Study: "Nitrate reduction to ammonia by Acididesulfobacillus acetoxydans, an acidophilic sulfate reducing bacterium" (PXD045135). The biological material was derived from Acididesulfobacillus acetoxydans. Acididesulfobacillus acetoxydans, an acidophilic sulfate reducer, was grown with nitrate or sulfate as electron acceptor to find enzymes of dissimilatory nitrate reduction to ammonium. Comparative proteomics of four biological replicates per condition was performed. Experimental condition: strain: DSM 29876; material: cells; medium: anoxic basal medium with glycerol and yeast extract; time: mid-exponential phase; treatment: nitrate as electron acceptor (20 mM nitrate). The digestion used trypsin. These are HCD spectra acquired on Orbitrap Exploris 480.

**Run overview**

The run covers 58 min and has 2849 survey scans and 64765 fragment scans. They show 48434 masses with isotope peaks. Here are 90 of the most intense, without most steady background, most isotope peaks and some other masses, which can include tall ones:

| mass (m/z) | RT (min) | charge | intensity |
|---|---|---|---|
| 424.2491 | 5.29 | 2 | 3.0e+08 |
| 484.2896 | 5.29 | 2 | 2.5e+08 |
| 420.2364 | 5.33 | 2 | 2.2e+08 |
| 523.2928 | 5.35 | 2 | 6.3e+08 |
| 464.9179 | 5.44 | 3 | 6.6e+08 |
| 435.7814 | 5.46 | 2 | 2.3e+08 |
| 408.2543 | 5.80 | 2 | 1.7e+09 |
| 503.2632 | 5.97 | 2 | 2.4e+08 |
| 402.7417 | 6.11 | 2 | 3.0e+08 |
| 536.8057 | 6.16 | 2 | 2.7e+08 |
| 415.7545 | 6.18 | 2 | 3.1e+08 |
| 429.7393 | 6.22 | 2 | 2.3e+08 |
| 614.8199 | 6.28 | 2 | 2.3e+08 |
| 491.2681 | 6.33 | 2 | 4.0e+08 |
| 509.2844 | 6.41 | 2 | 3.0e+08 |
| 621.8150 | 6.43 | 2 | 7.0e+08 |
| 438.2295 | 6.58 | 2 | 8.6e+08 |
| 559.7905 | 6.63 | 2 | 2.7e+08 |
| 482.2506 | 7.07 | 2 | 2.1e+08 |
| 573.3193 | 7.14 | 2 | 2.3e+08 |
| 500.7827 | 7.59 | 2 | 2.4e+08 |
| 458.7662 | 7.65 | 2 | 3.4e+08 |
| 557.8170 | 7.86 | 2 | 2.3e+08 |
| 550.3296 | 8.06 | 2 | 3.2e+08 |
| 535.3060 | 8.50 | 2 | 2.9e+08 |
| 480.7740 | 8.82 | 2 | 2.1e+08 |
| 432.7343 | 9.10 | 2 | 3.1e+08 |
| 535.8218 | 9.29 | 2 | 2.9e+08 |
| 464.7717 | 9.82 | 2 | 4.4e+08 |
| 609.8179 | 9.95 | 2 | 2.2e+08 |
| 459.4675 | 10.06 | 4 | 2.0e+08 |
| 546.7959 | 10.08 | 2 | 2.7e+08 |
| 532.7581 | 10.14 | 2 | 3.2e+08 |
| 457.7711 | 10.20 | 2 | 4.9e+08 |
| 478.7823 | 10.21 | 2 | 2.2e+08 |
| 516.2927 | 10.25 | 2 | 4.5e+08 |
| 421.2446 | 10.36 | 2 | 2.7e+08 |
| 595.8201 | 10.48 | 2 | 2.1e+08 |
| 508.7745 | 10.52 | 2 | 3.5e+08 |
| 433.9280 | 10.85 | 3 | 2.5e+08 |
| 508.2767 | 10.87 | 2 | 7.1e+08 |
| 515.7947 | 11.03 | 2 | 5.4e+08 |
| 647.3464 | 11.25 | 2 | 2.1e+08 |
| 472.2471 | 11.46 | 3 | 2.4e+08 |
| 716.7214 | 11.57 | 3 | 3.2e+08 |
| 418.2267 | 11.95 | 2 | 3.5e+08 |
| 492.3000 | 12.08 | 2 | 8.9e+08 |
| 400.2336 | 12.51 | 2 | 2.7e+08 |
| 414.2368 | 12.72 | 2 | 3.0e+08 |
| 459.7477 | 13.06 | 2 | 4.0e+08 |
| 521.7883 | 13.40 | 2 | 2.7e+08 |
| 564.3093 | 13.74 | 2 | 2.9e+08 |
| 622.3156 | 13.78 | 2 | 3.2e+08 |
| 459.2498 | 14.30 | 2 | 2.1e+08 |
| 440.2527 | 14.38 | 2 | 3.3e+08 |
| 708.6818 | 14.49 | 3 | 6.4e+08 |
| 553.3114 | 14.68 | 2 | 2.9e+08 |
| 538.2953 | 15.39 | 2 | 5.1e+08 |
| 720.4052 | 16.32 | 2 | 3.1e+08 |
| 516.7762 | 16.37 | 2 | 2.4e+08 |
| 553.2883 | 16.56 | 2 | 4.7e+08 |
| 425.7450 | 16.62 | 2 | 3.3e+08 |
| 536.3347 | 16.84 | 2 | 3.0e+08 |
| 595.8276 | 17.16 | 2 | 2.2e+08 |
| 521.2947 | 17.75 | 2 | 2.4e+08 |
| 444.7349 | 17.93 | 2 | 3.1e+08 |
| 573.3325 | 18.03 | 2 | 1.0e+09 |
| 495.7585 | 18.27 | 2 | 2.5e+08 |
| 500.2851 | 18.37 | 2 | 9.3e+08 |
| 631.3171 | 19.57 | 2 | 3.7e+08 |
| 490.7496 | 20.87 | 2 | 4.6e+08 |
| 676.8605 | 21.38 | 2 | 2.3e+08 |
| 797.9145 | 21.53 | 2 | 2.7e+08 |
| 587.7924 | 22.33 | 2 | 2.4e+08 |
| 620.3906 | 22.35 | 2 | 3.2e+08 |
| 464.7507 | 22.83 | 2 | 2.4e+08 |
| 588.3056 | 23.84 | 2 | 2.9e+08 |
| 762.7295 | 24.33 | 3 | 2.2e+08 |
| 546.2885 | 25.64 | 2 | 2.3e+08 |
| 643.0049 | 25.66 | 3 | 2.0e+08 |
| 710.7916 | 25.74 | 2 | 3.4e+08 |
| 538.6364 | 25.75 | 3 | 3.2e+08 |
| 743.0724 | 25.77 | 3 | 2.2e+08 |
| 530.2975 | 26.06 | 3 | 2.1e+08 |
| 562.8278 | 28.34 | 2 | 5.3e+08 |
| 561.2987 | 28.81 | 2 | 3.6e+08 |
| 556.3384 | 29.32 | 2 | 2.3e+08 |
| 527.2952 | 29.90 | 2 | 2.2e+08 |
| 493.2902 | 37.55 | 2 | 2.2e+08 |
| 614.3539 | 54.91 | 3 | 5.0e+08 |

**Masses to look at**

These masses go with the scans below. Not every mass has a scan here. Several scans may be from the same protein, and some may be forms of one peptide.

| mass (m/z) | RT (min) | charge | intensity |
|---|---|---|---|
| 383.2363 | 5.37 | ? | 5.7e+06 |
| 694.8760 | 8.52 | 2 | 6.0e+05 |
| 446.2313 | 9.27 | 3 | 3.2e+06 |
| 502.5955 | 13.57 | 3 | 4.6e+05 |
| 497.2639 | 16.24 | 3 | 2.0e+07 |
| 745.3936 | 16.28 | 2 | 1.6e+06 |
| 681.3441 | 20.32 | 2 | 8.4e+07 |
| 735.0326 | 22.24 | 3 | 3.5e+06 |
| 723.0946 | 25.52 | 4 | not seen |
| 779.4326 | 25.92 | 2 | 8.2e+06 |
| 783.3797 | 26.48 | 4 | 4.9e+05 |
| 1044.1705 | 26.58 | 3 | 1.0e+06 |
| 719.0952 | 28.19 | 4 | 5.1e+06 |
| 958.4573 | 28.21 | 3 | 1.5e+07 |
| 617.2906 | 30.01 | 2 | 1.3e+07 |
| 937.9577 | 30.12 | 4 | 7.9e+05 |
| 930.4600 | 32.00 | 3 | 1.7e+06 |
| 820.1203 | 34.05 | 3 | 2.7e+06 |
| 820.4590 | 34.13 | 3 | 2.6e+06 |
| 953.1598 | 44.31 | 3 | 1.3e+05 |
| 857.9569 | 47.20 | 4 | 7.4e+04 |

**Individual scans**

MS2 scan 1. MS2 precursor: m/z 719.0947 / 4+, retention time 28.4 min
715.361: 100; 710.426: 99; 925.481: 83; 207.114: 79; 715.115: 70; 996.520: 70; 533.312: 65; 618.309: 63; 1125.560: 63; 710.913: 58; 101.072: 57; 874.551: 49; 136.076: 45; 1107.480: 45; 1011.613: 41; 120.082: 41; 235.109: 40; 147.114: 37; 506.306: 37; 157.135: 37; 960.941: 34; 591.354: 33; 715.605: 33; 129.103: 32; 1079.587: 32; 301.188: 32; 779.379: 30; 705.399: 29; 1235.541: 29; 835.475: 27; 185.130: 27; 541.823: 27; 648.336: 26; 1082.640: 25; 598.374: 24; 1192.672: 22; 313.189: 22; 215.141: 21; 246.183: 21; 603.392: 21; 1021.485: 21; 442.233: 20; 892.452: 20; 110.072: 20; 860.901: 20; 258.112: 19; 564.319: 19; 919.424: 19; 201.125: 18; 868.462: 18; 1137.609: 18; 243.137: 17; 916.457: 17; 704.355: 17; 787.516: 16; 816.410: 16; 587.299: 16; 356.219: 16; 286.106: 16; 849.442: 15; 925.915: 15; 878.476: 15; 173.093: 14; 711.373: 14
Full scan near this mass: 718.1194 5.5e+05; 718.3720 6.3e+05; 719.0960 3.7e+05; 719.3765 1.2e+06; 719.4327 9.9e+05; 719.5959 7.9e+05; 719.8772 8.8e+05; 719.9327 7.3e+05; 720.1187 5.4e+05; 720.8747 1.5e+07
Interpreted peaks:
| m/z | ion |
|---|---|
| 533.312 | y5 |
| 101.072 | Q immonium |
| 120.082 | F immonium |
| 147.114 | y1 |
| 129.103 | y1-H2O |
| 779.379 | y7 |
| 648.336 | y6 |
| 1021.485 | y9 |
| 201.125 | y2-NH3 |
| 286.106 | b3-H2O |
First choice: STDPGSKDKGGELGFFTQNQMDPAFAK (60%); none of these (40%)
Probable co-eluting peptide: ALQEAGYNPFSLK, charge 2, m/z 719.38; its peaks: b2 185.130, b3 313.189, b4 442.233, y5 591.354, y6 705.399, y7 868.462, y8 925.481, y9 996.520, y10 1125.560

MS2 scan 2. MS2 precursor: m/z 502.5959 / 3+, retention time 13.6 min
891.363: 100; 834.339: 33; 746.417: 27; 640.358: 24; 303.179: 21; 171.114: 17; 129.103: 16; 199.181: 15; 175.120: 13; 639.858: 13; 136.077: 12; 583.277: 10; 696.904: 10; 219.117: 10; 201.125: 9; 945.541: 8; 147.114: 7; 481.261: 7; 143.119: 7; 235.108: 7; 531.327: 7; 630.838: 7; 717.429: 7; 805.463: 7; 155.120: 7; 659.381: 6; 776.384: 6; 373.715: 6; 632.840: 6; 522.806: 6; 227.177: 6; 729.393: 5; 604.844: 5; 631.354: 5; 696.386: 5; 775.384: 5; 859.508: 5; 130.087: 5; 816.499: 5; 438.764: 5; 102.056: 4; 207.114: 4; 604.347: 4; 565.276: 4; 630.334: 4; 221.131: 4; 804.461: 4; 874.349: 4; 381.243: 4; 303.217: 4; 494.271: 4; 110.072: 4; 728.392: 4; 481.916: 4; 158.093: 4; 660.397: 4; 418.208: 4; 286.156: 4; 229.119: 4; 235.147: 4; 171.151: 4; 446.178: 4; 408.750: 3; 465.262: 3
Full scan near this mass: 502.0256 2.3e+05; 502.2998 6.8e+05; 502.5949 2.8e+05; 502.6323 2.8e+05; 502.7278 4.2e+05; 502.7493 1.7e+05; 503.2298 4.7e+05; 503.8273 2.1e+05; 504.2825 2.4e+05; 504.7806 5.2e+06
Interpreted peaks:
| m/z | ion |
|---|---|
| 746.417 | y6 |
| 129.103 | y1-H2O |
| 583.277 | b6-CH4SO |
| 219.117 | a2 |
| 147.114 | y1 |
| 481.261 | p-CH4SO^3 |
| 531.327 | y4 |
| 630.838 | y11^2 13C |
| 659.381 | y5 |
| 373.715 | y6^2 |
| 729.393 | y6-NH3 |
| 859.508 | y7 |
| 130.087 | y1-NH3 |
| 102.056 | E immonium |
| 630.334 | y11^2 |
| 303.217 | y2 |
| 728.392 | y6-H2O |
First choice: M[+15.9949]VEGDVISQEVRK (99%)

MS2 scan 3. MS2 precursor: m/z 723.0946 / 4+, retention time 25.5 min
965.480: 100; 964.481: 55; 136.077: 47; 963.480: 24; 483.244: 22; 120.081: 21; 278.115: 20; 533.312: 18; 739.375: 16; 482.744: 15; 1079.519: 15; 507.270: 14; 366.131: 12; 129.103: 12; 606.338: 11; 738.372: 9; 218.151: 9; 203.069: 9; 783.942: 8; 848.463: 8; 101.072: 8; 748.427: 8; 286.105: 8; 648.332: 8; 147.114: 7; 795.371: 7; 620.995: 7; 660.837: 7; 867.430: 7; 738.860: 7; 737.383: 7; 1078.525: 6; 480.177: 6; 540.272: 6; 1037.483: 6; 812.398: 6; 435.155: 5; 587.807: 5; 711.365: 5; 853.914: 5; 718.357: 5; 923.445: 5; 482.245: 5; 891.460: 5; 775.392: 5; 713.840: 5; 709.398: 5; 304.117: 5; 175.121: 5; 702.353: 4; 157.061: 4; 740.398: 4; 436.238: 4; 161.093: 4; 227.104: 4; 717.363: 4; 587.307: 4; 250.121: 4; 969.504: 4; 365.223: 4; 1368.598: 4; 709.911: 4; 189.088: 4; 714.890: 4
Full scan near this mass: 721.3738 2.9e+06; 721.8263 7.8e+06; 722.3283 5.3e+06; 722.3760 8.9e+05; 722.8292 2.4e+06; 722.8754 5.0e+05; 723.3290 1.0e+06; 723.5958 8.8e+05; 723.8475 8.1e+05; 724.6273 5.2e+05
Interpreted peaks:
| m/z | ion |
|---|---|
| 120.081 | F immonium |
| 533.312 | y5 |
| 129.103 | y1-H2O |
| 218.151 | y2 |
| 101.072 | Q immonium |
| 286.105 | b3-H2O |
| 648.332 | y6 |
| 147.114 | y1 |
| 795.371 | y7 |
| 738.860 | b15^2 |
| 1037.483 | y9 |
| 812.398 | b16^2 |
| 853.914 | b17-H2O^2 |
| 923.445 | y8 |
| 304.117 | b3 |
| 161.093 | a2 |
| 365.223 | y3 |
| 189.088 | b2 |
First choice: STDPGSKDKGGELGFFTQNQM[+15.9949]DPAFAK (90%)
Probable co-eluting peptide: SDYNPEMVANFR, charge 2, m/z 721.83; its peaks: y1 175.121, b2 203.069, b3 366.131, y3 436.238, b4 480.177, y4 507.270, y5 606.338, y6 737.383, y8 963.480

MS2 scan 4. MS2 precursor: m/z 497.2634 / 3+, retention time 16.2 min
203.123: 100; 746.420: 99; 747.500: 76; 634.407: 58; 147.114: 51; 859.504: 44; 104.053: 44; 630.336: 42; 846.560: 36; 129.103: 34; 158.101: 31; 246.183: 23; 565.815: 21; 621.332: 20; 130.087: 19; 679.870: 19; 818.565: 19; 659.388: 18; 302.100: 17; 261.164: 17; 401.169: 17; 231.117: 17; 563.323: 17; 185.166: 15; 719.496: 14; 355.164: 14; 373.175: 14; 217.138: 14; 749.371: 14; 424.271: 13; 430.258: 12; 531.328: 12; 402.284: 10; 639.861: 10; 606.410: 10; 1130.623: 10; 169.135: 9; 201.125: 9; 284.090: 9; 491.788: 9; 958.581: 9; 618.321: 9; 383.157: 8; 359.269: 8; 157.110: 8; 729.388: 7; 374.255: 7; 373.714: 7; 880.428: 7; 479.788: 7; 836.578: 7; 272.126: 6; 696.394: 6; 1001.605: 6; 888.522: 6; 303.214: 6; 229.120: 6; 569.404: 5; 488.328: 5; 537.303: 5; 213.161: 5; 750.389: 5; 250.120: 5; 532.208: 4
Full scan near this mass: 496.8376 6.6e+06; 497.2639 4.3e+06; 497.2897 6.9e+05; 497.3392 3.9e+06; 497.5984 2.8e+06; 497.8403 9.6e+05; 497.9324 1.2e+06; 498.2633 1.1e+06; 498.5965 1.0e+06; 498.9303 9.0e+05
Compared with scan 2, this peptide measures about 16.00 Da lighter. Shared peaks include that scan's y1, y2, y4, y5, y6, y6^2, y7 and y11^2.
Interpreted peaks:
| m/z | ion |
|---|---|
| 203.123 | a2 |
| 746.420 | y6 |
| 147.114 | y1 |
| 859.504 | y7 |
| 104.053 | M immonium |
| 630.336 | y11^2 |
| 129.103 | y1-H2O |
| 565.815 | y10^2 |
| 621.332 | y11-H2O^2 |
| 130.087 | y1-NH3 |
| 679.870 | y12^2 |
| 659.388 | y5 |
| 302.100 | internal-EGD |
| 401.169 | internal-VEGD |
| 231.117 | b2 |
| 185.166 | internal-VI-CO |
| 430.258 | y7^2 |
| 531.328 | y4 |
| 402.284 | y3 |
| 1130.623 | y10 |
| 201.125 | internal-IS |
| 284.090 | internal-EGD-H2O |
| 958.581 | y8 |
| 729.388 | y6-NH3 |
| 373.714 | y6^2 |
| 479.788 | y8^2 |
| 272.126 | internal-GDV |
| 303.214 | y2 |
| 229.120 | internal-VE |
| 537.303 | y9^2 |
| 213.161 | internal-VI |
| 532.208 | b5 |
First choice: MVEGDVISQEVRK (99%)
Probable co-eluting peptide: RPAVPILVK, charge 2, m/z 496.84; its peaks: y2 246.183, y3 359.269, b4 424.271, y5 569.404, b6 634.407, b8 846.560

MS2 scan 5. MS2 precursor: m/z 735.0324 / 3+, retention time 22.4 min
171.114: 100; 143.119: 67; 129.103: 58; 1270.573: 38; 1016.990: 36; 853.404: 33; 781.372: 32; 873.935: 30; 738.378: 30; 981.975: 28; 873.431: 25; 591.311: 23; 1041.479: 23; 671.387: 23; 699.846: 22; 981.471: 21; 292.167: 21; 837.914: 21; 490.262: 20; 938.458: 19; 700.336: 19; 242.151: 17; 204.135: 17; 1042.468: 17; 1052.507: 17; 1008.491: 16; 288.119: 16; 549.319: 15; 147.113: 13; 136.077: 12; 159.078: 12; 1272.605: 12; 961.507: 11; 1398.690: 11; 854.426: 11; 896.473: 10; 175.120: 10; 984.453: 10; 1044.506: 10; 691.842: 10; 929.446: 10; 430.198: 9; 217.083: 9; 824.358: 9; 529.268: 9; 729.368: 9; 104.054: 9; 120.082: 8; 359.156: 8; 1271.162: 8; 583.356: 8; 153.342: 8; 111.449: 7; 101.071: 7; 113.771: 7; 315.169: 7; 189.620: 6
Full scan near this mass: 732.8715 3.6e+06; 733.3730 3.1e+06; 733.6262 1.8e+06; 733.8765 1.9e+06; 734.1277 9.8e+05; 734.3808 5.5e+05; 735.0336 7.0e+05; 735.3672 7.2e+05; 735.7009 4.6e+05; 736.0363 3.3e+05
Interpreted peaks:
| m/z | ion |
|---|---|
| 171.114 | b2 |
| 143.119 | a2 |
| 129.103 | y1-H2O |
| 1270.573 | y12 |
| 1016.990 | y19^2 |
| 853.404 | y8 |
| 781.372 | y14^2 |
| 873.935 | y16^2 13C |
| 738.378 | y7 |
| 981.975 | y18^2 13C |
| 873.431 | y16^2 |
| 591.311 | y6 |
| 1041.479 | y10 |
| 699.846 | y13^2 |
| 981.471 | y18^2 |
| 292.167 | internal-YK |
| 837.914 | y15^2 |
| 490.262 | y5 |
| 242.151 | b3 |
| 204.135 | y2 |
| 1052.507 | y20^2 |
| 1008.491 | y19-NH3^2 |
| 288.119 | internal-ASE |
| 147.113 | y1 |
| 136.077 | Y immonium |
| 159.078 | internal-AS |
| 1398.690 | y13 |
| 984.453 | y9 |
| 929.446 | y17-NH3^2 |
| 217.083 | internal-SE |
| 529.268 | b6 |
| 104.054 | M immonium |
| 120.082 | F immonium |
| 359.156 | internal-AASE |
| 101.071 | Q immonium |
| 315.169 | y3-NH3 |
First choice: VAASEALYKTQGMDFTSAQGK (99%)

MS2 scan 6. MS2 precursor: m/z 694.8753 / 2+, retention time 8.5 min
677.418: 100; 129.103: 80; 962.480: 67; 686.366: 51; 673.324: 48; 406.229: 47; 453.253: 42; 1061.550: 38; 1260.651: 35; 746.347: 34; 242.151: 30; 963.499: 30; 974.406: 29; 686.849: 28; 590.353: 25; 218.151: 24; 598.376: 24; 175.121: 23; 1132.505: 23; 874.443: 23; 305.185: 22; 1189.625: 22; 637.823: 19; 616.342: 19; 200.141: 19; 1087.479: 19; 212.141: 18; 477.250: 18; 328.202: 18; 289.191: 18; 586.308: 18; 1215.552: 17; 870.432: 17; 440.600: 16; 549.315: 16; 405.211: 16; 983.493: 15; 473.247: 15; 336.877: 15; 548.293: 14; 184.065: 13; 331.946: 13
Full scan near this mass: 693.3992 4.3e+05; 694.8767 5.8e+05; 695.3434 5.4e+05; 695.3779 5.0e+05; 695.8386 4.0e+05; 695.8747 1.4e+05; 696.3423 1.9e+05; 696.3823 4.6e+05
Interpreted peaks:
| m/z | ion |
|---|---|
| 129.103 | y1-H2O |
| 962.480 | y9 |
| 686.366 | p-NH3^2 |
| 406.229 | y4 |
| 1061.550 | y10 |
| 1260.651 | y12 |
| 590.353 | y6 |
| 218.151 | y2 |
| 305.185 | y3 |
| 1189.625 | y11 |
| 200.141 | b2 |
| 328.202 | b3 |
| 586.308 | b11^2 |
| 870.432 | b8 |
First choice: KAQVEQDALTSAK (99%)

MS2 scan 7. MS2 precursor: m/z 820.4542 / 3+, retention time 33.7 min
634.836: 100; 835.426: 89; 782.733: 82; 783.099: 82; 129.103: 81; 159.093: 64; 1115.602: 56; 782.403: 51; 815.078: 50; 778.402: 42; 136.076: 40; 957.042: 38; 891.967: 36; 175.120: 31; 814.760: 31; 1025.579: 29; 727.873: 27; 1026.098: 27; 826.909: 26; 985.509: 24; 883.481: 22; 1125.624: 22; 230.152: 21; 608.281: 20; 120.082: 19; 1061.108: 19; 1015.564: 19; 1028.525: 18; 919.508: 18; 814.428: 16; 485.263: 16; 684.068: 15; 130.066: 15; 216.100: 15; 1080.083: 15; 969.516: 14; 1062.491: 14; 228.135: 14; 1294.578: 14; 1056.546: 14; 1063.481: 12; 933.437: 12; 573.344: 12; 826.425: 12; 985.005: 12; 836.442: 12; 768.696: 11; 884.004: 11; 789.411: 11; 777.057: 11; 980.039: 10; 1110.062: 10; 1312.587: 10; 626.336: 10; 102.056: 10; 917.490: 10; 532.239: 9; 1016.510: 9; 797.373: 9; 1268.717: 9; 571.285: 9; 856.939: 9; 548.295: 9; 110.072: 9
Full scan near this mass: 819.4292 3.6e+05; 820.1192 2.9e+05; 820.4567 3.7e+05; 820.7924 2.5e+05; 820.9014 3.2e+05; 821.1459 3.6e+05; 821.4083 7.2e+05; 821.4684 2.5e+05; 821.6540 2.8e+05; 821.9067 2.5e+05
Interpreted peaks:
| m/z | ion |
|---|---|
| 129.103 | y1-H2O |
| 1115.602 | y21^2 |
| 891.967 | b17^2 |
| 230.152 | b2 |
| 120.082 | F immonium |
| 1015.564 | y19^2 |
| 919.508 | y9 |
| 1080.083 | y20^2 |
| 1056.546 | b20-NH3^2 |
| 980.039 | y18^2 |
| 102.056 | E immonium |
First choice: TKAEAEQIIAELN[+0.9840]KGANFAQLAK (40%); TKAEAEQ[+0.9840]IIAELNKGANFAQLAK (35%); none of these (25%)

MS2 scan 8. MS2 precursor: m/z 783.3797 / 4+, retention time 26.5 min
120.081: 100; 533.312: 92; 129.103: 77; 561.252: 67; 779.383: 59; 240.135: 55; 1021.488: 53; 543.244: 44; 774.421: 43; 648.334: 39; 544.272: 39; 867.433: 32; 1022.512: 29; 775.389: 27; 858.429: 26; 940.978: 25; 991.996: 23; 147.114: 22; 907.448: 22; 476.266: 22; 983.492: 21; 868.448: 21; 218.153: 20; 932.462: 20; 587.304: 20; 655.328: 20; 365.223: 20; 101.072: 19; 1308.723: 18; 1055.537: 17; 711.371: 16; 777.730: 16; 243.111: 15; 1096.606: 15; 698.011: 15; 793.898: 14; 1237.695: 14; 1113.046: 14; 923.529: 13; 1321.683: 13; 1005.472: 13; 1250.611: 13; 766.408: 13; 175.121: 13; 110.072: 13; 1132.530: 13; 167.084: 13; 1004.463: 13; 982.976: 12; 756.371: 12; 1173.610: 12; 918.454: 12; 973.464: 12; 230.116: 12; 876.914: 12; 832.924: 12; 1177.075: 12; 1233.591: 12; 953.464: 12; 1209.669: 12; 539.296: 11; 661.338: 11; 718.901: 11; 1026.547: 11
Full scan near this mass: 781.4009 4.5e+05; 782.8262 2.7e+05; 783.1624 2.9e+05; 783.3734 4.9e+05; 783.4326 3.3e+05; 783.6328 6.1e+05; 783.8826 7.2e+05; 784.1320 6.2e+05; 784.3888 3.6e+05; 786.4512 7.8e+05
Compared with scan 3, the neutral mass is about 241.14 Da heavier. The peaks in common include that scan's y1, y2, y3, y5 and y6.
Interpreted peaks:
| m/z | ion |
|---|---|
| 120.081 | F immonium |
| 533.312 | y5 |
| 129.103 | y1-H2O |
| 561.252 | b5 |
| 779.383 | y7 |
| 240.135 | b2-H2O |
| 1021.488 | y9 |
| 543.244 | b5-H2O |
| 648.334 | y6 |
| 867.433 | b17^2 |
| 858.429 | b17-H2O^2 |
| 940.978 | b18^2 |
| 147.114 | y1 |
| 907.448 | y8 |
| 218.153 | y2 |
| 932.462 | b18-NH3^2 |
| 587.304 | b11^2 |
| 365.223 | y3 |
| 101.072 | Q immonium |
| 1055.537 | b20^2 |
| 243.111 | internal-QN |
| 793.898 | b16^2 |
| 1005.472 | y9-NH3 13C |
| 1250.611 | y11 |
| 1132.530 | y10-NH3 |
| 1004.463 | y9-NH3 |
| 982.976 | b19-NH3^2 |
| 756.371 | b15-H2O^2 |
| 1173.610 | b11 |
| 230.116 | internal-TQ |
| 1233.591 | y11-NH3 |
| 661.338 | b19^3 |
First choice: EKSTDPGSKDKGGELGFFTQNQMDPAFAK (90%)

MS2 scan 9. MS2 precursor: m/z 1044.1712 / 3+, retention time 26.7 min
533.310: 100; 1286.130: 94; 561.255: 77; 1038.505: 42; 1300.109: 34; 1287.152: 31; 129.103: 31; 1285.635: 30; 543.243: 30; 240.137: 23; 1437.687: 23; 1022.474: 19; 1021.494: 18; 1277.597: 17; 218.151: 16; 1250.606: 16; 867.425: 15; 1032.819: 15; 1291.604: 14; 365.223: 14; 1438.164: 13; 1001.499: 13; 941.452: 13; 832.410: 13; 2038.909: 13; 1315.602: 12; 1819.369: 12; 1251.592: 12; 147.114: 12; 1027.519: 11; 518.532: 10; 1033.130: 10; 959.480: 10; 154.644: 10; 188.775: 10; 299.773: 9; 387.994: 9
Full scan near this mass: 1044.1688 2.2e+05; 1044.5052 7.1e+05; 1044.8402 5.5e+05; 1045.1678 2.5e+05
Same neutral mass as scan 8, in a different charge state and at about the same time. Shared peaks include scan 8's b5, b17^2, y1, y2, y3, y5, y9 and y11.
Interpreted peaks:
| m/z | ion |
|---|---|
| 533.310 | y5 |
| 561.255 | b5 |
| 1038.505 | p-NH3^3 |
| 129.103 | y1-H2O |
| 1285.635 | y24^2 |
| 543.243 | b5-H2O |
| 240.137 | b2-H2O |
| 1021.494 | y9 |
| 218.151 | y2 |
| 1250.606 | y11 |
| 867.425 | b17^2 |
| 365.223 | y3 |
| 147.114 | y1 |
First choice: EKSTDPGSKDKGGELGFFTQNQMDPAFAK (90%)

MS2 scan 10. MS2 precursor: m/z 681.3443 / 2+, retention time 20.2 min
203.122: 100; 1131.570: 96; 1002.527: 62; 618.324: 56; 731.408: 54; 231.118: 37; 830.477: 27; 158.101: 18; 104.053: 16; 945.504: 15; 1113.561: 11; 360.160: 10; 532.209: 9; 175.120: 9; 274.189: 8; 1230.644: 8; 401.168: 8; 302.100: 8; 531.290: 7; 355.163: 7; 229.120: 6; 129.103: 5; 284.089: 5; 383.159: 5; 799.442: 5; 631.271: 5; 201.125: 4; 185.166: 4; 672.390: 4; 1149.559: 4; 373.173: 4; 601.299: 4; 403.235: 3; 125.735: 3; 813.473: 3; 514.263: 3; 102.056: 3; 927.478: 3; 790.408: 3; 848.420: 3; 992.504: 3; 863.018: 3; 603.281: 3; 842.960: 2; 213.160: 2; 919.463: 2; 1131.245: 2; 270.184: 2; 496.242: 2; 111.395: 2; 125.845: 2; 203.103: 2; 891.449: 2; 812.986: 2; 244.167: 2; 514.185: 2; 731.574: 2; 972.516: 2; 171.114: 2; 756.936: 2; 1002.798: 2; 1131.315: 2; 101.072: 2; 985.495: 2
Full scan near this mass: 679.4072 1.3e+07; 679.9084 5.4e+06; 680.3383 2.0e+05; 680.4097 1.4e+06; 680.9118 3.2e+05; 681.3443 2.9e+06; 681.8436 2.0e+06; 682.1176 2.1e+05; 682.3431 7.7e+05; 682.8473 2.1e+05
Compared with scan 4, this peptide measures about 128.09 Da lighter. The peaks in common include scan 4's b2 and b5. Shifted by that mass: that scan's y2 to 175.120 (y1 here), y3 to 274.189 (y2 here), y4 to 403.235 (y3 here), y5 to 531.290 (y4 here), y6 to 618.324 (y5 here).
Interpreted peaks:
| m/z | ion |
|---|---|
| 203.122 | a2 |
| 1131.570 | y10 |
| 1002.527 | y9 |
| 618.324 | y5 |
| 731.408 | y6 |
| 231.118 | b2 |
| 830.477 | y7 |
| 104.053 | M immonium |
| 945.504 | y8 |
| 1113.561 | y10-H2O |
| 360.160 | b3 |
| 532.209 | b5 |
| 175.120 | y1 |
| 274.189 | y2 |
| 1230.644 | y11 |
| 401.168 | internal-VEGD |
| 302.100 | internal-EGD |
| 531.290 | y4 |
| 229.120 | internal-VE |
| 284.089 | internal-EGD-H2O |
| 201.125 | internal-IS |
| 185.166 | internal-VI-CO |
| 601.299 | y5-NH3 |
| 403.235 | y3 |
| 514.263 | y4-NH3 |
| 102.056 | E immonium |
| 213.160 | internal-VI |
| 101.072 | Q immonium |
| 985.495 | y9-NH3 |
First choice: MVEGDVISQEVR (99%)

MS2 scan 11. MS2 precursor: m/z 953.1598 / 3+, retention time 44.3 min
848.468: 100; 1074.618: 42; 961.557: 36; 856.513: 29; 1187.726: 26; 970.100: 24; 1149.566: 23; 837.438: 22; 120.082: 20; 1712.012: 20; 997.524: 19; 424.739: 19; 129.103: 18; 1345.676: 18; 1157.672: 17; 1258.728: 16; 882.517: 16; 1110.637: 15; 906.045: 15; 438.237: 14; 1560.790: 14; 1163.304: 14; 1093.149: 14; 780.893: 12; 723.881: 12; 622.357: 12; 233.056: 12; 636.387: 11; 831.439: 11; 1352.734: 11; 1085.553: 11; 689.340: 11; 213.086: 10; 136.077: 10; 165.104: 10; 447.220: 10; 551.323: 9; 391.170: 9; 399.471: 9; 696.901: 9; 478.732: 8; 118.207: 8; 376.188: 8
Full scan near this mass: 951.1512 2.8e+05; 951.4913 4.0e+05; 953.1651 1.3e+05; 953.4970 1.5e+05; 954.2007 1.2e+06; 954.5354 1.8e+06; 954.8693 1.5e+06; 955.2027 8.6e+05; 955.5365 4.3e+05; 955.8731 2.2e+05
Interpreted peaks:
| m/z | ion |
|---|---|
| 120.082 | F immonium |
| 997.524 | y8 |
| 129.103 | y1-H2O |
| 882.517 | y7 |
| 1110.637 | y9 |
| 438.237 | y3 |
| 622.357 | y5 |
| 831.439 | b7 |
| 1352.734 | y11 |
| 689.340 | b12^2 |
| 136.077 | Y immonium |
| 551.323 | y4 |
| 391.170 | b3 |
First choice: FQDALKQQGMTEQELLDFLALYQK (90%)

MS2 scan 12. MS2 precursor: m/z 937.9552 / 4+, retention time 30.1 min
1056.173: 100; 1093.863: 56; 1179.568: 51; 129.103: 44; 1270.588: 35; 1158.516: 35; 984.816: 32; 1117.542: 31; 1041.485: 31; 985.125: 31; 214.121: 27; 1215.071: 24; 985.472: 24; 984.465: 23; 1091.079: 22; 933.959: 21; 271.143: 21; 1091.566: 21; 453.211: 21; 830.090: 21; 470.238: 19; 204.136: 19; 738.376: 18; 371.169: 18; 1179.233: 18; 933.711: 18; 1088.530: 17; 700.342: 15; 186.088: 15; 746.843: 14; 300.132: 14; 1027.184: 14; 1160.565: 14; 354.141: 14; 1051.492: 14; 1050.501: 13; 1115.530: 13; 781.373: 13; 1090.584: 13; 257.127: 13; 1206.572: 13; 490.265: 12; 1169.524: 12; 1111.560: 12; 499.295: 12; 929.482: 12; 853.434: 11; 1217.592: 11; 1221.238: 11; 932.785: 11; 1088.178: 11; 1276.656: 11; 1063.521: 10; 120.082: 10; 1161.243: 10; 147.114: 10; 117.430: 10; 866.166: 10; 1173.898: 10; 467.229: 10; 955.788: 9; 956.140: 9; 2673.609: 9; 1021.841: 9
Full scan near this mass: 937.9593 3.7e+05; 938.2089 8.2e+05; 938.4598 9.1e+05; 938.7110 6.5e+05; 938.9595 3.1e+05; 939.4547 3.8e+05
Compared with scan 5, this peptide measures about 1545.72 Da heavier. Recurring here: that scan's y1, y2, y5, y7, y10, y12 and y14^2.
Interpreted peaks:
| m/z | ion |
|---|---|
| 1056.173 | y29^3 |
| 1093.863 | y30^3 |
| 1179.568 | y33^3 13C |
| 129.103 | y1-H2O |
| 1270.588 | y12 |
| 1117.542 | y31^3 |
| 1041.485 | y10 |
| 214.121 | b2 |
| 984.465 | y27^3 |
| 933.959 | p-NH3^4 13C |
| 271.143 | b3 |
| 453.211 | b5-NH3 |
| 470.238 | b5 |
| 204.136 | y2 |
| 738.376 | y7 |
| 371.169 | internal-NGQA |
| 1179.233 | y33^3 |
| 933.711 | p-NH3^4 |
| 186.088 | internal-GQ |
| 300.132 | internal-NGQ |
| 781.373 | y14^2 |
| 257.127 | internal-GQA |
| 490.265 | y5 |
| 1169.524 | y11 |
| 120.082 | F immonium |
| 147.114 | y1 |
First choice: VNGQAISQSDFDQRVAASEALYKTQGMDFTSAQGK (90%)

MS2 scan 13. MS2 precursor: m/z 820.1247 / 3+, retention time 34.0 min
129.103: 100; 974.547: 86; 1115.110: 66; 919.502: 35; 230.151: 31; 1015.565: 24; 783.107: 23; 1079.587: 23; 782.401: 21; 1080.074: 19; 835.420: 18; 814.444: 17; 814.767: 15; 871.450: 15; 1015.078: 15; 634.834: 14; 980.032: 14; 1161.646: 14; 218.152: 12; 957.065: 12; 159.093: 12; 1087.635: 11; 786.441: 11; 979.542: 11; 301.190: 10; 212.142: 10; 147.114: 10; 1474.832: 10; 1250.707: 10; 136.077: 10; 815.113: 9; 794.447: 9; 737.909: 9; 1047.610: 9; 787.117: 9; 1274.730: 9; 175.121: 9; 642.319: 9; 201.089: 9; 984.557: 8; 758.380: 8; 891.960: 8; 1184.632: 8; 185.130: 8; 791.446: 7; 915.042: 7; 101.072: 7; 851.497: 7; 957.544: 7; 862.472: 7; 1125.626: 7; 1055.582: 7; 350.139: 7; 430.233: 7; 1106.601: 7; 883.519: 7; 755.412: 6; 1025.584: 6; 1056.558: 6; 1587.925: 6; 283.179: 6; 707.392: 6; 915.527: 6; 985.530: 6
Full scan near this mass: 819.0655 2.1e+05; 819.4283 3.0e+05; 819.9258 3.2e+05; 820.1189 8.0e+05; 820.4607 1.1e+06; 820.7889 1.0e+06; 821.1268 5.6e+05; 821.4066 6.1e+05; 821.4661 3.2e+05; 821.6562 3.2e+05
Interpreted peaks:
| m/z | ion |
|---|---|
| 129.103 | y1-H2O |
| 1115.110 | y21^2 |
| 919.502 | y9 |
| 230.151 | b2 |
| 1079.587 | y20^2 |
| 814.444 | p-NH3^3 |
| 871.450 | b8 |
| 1015.078 | y19^2 |
| 1161.646 | y11 |
| 218.152 | y2 |
| 786.441 | y22^3 |
| 979.542 | y18^2 |
| 301.190 | b3 |
| 212.142 | b2-H2O |
| 147.114 | y1 |
| 1474.832 | y14 |
| 794.447 | y15^2 |
| 737.909 | y14^2 |
| 1047.610 | y10 |
| 1274.730 | y12 |
| 984.557 | b9 |
| 758.380 | b7 |
| 1184.632 | b11 |
| 791.446 | y7 |
| 915.042 | y17^2 |
| 101.072 | Q immonium |
| 862.472 | y8 |
| 1055.582 | b10 |
| 430.233 | b4 |
| 1106.601 | y21-NH3^2 |
| 1587.925 | y15 |
| 283.179 | b3-H2O |
First choice: TKAEAEQIIAELNKGANFAQLAK (99%)

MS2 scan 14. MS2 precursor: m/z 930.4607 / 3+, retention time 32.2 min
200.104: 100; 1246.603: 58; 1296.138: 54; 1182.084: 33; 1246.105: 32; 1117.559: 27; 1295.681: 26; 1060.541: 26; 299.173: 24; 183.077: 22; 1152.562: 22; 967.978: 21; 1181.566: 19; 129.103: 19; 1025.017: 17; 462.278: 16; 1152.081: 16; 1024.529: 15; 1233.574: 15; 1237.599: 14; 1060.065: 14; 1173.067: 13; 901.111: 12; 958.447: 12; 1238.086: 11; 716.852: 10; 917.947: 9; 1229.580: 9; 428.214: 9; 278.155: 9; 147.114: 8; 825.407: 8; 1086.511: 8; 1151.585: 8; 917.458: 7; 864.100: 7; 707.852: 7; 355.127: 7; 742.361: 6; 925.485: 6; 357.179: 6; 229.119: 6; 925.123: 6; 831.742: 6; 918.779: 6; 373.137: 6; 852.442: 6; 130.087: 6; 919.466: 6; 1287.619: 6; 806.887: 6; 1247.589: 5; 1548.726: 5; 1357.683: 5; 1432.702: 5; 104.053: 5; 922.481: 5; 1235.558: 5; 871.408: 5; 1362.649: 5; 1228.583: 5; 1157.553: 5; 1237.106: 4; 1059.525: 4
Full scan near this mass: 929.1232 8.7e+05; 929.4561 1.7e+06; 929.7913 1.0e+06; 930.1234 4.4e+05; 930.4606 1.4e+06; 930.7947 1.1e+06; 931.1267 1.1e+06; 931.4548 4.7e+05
Interpreted peaks:
| m/z | ion |
|---|---|
| 200.104 | b2 |
| 1246.603 | y22^2 13C |
| 1246.105 | y22^2 |
| 1117.559 | y20^2 |
| 299.173 | b3 |
| 183.077 | b2-NH3 |
| 967.978 | y17^2 |
| 1181.566 | y21^2 |
| 129.103 | y1-H2O |
| 462.278 | y4 |
| 1024.529 | y18^2 |
| 1233.574 | y10 |
| 1237.599 | y22-NH3^2 |
| 1173.067 | y21-NH3^2 |
| 958.447 | y8 |
| 716.852 | y12^2 |
| 428.214 | b4 |
| 278.155 | y2 |
| 147.114 | y1 |
| 1086.511 | y9 |
| 917.458 | y16^2 |
| 864.100 | y23^3 |
| 707.852 | y12-H2O^2 |
| 355.127 | internal-EQD-H2O |
| 357.179 | internal-QVE |
| 229.119 | internal-VE |
| 373.137 | internal-EQD |
| 852.442 | b16^2 |
| 130.087 | y1-NH3 |
| 1247.589 | b23-H2O^2 |
| 1357.683 | b13 |
| 1432.702 | y12 |
| 104.053 | M immonium |
| 871.408 | y7 |
| 1237.106 | y22-H2O^2 |
First choice: AQVEQDALTSAKDAKFQSYMDALMK (99%)

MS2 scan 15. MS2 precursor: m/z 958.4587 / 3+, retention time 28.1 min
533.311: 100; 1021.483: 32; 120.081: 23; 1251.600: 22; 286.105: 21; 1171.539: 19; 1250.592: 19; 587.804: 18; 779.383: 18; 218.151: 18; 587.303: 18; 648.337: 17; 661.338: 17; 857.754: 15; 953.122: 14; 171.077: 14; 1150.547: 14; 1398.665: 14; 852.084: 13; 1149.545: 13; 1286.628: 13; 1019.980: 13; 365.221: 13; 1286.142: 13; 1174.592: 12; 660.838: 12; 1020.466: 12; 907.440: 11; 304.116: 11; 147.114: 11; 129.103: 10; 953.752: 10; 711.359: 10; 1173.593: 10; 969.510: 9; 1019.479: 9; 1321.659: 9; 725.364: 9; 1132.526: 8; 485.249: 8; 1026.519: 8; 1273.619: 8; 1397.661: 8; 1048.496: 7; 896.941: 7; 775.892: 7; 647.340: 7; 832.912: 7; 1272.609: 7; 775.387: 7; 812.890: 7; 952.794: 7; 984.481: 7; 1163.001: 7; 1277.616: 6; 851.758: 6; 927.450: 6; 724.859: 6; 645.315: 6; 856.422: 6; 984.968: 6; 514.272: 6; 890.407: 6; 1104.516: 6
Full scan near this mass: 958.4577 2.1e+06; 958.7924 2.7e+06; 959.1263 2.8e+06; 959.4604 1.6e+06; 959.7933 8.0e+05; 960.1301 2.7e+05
Against scan 3, the neutral mass is about 16.00 Da lighter. Recurring here: that scan's b3, y1, y2, y3, y5 and y6. Moved by the same mass: that scan's y7 to 779.383, y8 to 907.440, y9 to 1021.483.
Interpreted peaks:
| m/z | ion |
|---|---|
| 533.311 | y5 |
| 1021.483 | y9 |
| 120.081 | F immonium |
| 1251.600 | y11 13C |
| 286.105 | b3-H2O |
| 1250.592 | y11 |
| 779.383 | y7 |
| 218.151 | y2 |
| 648.337 | y6 |
| 171.077 | b2-H2O |
| 1150.547 | y10 13C |
| 1149.545 | y10 |
| 365.221 | y3 |
| 907.440 | y8 |
| 304.116 | b3 |
| 147.114 | y1 |
| 129.103 | y1-H2O |
| 1132.526 | y10-NH3 |
| 1273.619 | b13 13C |
| 1397.661 | y12 |
| 1272.609 | b13 |
| 890.407 | y8-NH3 |
| 1104.516 | b21-H2O^2 |
First choice: STDPGSKDKGGELGFFTQNQMDPAFAK (99%)

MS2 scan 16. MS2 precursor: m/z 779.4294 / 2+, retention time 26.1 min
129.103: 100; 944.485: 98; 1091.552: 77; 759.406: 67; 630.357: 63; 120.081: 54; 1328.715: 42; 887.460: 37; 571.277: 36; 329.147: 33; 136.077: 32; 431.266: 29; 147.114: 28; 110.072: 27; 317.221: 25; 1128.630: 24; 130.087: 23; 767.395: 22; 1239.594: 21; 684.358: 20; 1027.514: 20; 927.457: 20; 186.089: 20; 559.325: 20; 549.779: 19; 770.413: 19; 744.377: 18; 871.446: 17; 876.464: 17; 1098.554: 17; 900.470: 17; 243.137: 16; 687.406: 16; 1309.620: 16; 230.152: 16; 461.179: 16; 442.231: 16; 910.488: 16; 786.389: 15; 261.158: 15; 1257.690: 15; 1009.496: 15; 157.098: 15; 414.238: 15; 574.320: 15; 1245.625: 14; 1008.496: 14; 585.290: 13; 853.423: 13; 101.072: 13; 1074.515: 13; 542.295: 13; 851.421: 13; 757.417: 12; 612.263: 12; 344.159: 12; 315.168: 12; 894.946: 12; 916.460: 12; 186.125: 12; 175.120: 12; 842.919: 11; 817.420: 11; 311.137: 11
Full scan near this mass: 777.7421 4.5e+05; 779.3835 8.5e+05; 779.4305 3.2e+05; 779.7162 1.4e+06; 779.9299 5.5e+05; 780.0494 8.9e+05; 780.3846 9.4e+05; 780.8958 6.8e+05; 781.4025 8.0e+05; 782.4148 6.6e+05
Relative to scan 13, the neutral mass is about 900.51 Da lighter. Recurring here: that scan's b2, b8 and y1. Moved by the same mass: scan 13's y14 to 574.320 (y5 here), y15 to 687.406 (y6 here).
Interpreted peaks:
| m/z | ion |
|---|---|
| 129.103 | y1-H2O |
| 1328.715 | y12 |
| 147.114 | y1 |
| 1128.630 | y10 |
| 130.087 | y1-NH3 |
| 770.413 | p-H2O^2 |
| 871.446 | b8 |
| 687.406 | y6 |
| 230.152 | b2 |
| 261.158 | y2 |
| 1257.690 | y11 |
| 574.320 | y5 |
| 101.072 | Q immonium |
First choice: TKAEAEQIIAELNK (99%)
Probable co-eluting peptide: VGGDLELTGGQAM[+15.9949]FGQEAQNGIK, charge 3, m/z 779.38; its peaks: b2 157.098, y3 317.221, b4 329.147, y4 431.266, b5 442.231, y5 559.325, b6 571.277, y6 630.357, b7 684.358, y7 759.406, y8 887.460, y9 944.485, b11 1027.514, y10 1091.552, b12 1098.554

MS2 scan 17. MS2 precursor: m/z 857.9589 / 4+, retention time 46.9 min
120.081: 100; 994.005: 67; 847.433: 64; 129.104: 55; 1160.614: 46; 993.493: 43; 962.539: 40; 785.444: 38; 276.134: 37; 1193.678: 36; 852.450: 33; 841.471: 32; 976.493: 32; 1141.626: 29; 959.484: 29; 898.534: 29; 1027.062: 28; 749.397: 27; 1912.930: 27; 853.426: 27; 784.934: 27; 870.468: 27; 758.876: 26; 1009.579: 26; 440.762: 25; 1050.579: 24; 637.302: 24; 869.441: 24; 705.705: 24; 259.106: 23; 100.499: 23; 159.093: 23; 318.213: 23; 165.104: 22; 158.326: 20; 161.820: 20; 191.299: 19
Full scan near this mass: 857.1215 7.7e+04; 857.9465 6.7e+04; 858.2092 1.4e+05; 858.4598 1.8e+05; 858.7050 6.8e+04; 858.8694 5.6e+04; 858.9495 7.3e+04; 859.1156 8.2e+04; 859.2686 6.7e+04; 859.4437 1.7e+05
Interpreted peaks:
| m/z | ion |
|---|---|
| 120.081 | F immonium |
| 962.539 | y17^2 |
| 276.134 | b2 |
| 1193.678 | y11 |
| 841.471 | y15^2 |
| 1141.626 | y20^2 |
| 959.484 | b8 |
| 784.934 | y14^2 |
| 1009.579 | y9 |
| 259.106 | b2-NH3 |
First choice: FQDALKQQGMTEQELLDFLALYQKVSTGVK (90%)

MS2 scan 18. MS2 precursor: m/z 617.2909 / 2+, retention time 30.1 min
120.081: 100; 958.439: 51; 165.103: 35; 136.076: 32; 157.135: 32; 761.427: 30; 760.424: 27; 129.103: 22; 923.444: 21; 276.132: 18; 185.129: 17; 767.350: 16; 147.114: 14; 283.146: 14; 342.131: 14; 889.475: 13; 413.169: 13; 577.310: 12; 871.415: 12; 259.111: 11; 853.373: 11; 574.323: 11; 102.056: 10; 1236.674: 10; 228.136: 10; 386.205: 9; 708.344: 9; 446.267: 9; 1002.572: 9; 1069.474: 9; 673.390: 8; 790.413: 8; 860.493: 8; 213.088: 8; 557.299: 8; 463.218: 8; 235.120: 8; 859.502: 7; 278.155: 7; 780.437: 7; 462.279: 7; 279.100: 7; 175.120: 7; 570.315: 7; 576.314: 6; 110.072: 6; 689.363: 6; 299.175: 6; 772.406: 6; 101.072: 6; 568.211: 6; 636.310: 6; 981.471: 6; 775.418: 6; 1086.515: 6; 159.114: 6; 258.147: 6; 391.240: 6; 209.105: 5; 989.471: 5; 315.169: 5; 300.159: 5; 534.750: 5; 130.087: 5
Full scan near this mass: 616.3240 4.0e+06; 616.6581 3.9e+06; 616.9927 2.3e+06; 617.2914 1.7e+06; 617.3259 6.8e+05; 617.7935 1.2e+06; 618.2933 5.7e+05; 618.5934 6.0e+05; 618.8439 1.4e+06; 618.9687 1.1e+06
Compared with scan 14, this peptide measures about 1555.79 Da lighter. Shared peaks include that scan's y1, y2, y4, y7, y8 and y9.
Interpreted peaks:
| m/z | ion |
|---|---|
| 120.081 | F immonium |
| 958.439 | y8 |
| 136.076 | Y immonium |
| 129.103 | y1-H2O |
| 276.132 | b2 |
| 147.114 | y1 |
| 577.310 | y5 |
| 871.415 | y7 |
| 259.111 | b2-NH3 |
| 708.344 | y6 |
| 1069.474 | y9-NH3 |
| 278.155 | y2 |
| 462.279 | y4 |
| 101.072 | Q immonium |
| 1086.515 | y9 |
| 391.240 | y3 |
| 300.159 | internal-DAL |
| 534.750 | y9-H2O^2 |
| 130.087 | y1-NH3 |
First choice: FQSYMDALMK (99%)
Probable co-eluting peptide: ALYDLPDEAVSVQAVEK, charge 3, m/z 616.32; its peaks: b2 185.129, y4 446.267, b4 463.218, y5 574.323, y6 673.390, y7 760.424

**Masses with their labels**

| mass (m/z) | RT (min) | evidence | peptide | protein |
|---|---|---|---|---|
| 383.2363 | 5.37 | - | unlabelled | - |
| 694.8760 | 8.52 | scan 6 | KAQVEQDALTSAK | peptidylprolyl isomerase (A0A8S0XV02) |
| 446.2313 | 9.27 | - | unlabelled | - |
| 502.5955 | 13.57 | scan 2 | M[+15.9949]VEGDVISQEVRK | peptidylprolyl isomerase (A0A8S0XV02) |
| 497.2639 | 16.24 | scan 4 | MVEGDVISQEVRK | peptidylprolyl isomerase (A0A8S0XV02) |
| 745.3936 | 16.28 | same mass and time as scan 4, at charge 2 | MVEGDVISQEVRK | peptidylprolyl isomerase (A0A8S0XV02) |
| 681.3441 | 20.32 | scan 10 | MVEGDVISQEVR | peptidylprolyl isomerase (A0A8S0XV02) |
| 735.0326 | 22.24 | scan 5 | VAASEALYKTQGMDFTSAQGK | peptidylprolyl isomerase (A0A8S0XV02) |
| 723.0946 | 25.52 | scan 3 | STDPGSKDKGGELGFFTQNQM[+15.9949]DPAFAK | peptidylprolyl isomerase (A0A8S0XV02) |
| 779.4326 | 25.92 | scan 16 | TKAEAEQIIAELNK | peptidylprolyl isomerase (A0A8S0XV02) |
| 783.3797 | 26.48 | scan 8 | EKSTDPGSKDKGGELGFFTQNQMDPAFAK | peptidylprolyl isomerase (A0A8S0XV02) |
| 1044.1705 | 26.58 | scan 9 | EKSTDPGSKDKGGELGFFTQNQMDPAFAK | peptidylprolyl isomerase (A0A8S0XV02) |
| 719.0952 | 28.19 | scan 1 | STDPGSKDKGGELGFFTQNQMDPAFAK (uncertain) | peptidylprolyl isomerase (A0A8S0XV02), if the peptide is right |
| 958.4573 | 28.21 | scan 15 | STDPGSKDKGGELGFFTQNQMDPAFAK | peptidylprolyl isomerase (A0A8S0XV02) |
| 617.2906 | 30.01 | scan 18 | FQSYMDALMK | peptidylprolyl isomerase (A0A8S0XV02) |
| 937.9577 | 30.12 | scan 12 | VNGQAISQSDFDQRVAASEALYKTQGMDFTSAQGK | peptidylprolyl isomerase (A0A8S0XV02) |
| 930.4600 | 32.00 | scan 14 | AQVEQDALTSAKDAKFQSYMDALMK | peptidylprolyl isomerase (A0A8S0XV02) |
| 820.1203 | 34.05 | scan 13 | TKAEAEQIIAELNKGANFAQLAK | peptidylprolyl isomerase (A0A8S0XV02) |
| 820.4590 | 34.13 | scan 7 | TKAEAEQIIAELN[+0.9840]KGANFAQLAK (only a guess) | peptidylprolyl isomerase (A0A8S0XV02), if the peptide is right |
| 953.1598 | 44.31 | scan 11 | FQDALKQQGMTEQELLDFLALYQK | peptidylprolyl isomerase (A0A8S0XV02) |
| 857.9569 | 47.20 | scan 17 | FQDALKQQGMTEQELLDFLALYQKVSTGVK | peptidylprolyl isomerase (A0A8S0XV02) |

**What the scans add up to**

- Scans 2, 3, 4, 5, 6, 8, 9, 10, 11, 12, 13, 14, 15, 16, 17 and 18: 13 peptides of peptidylprolyl isomerase (DEACI_0531, A0A8S0XV02). These scans cover residues 33-67, 81-93, 120-149, 181-232 and 273-298 of its 323 residues. Scans 1 and 7 may belong here too.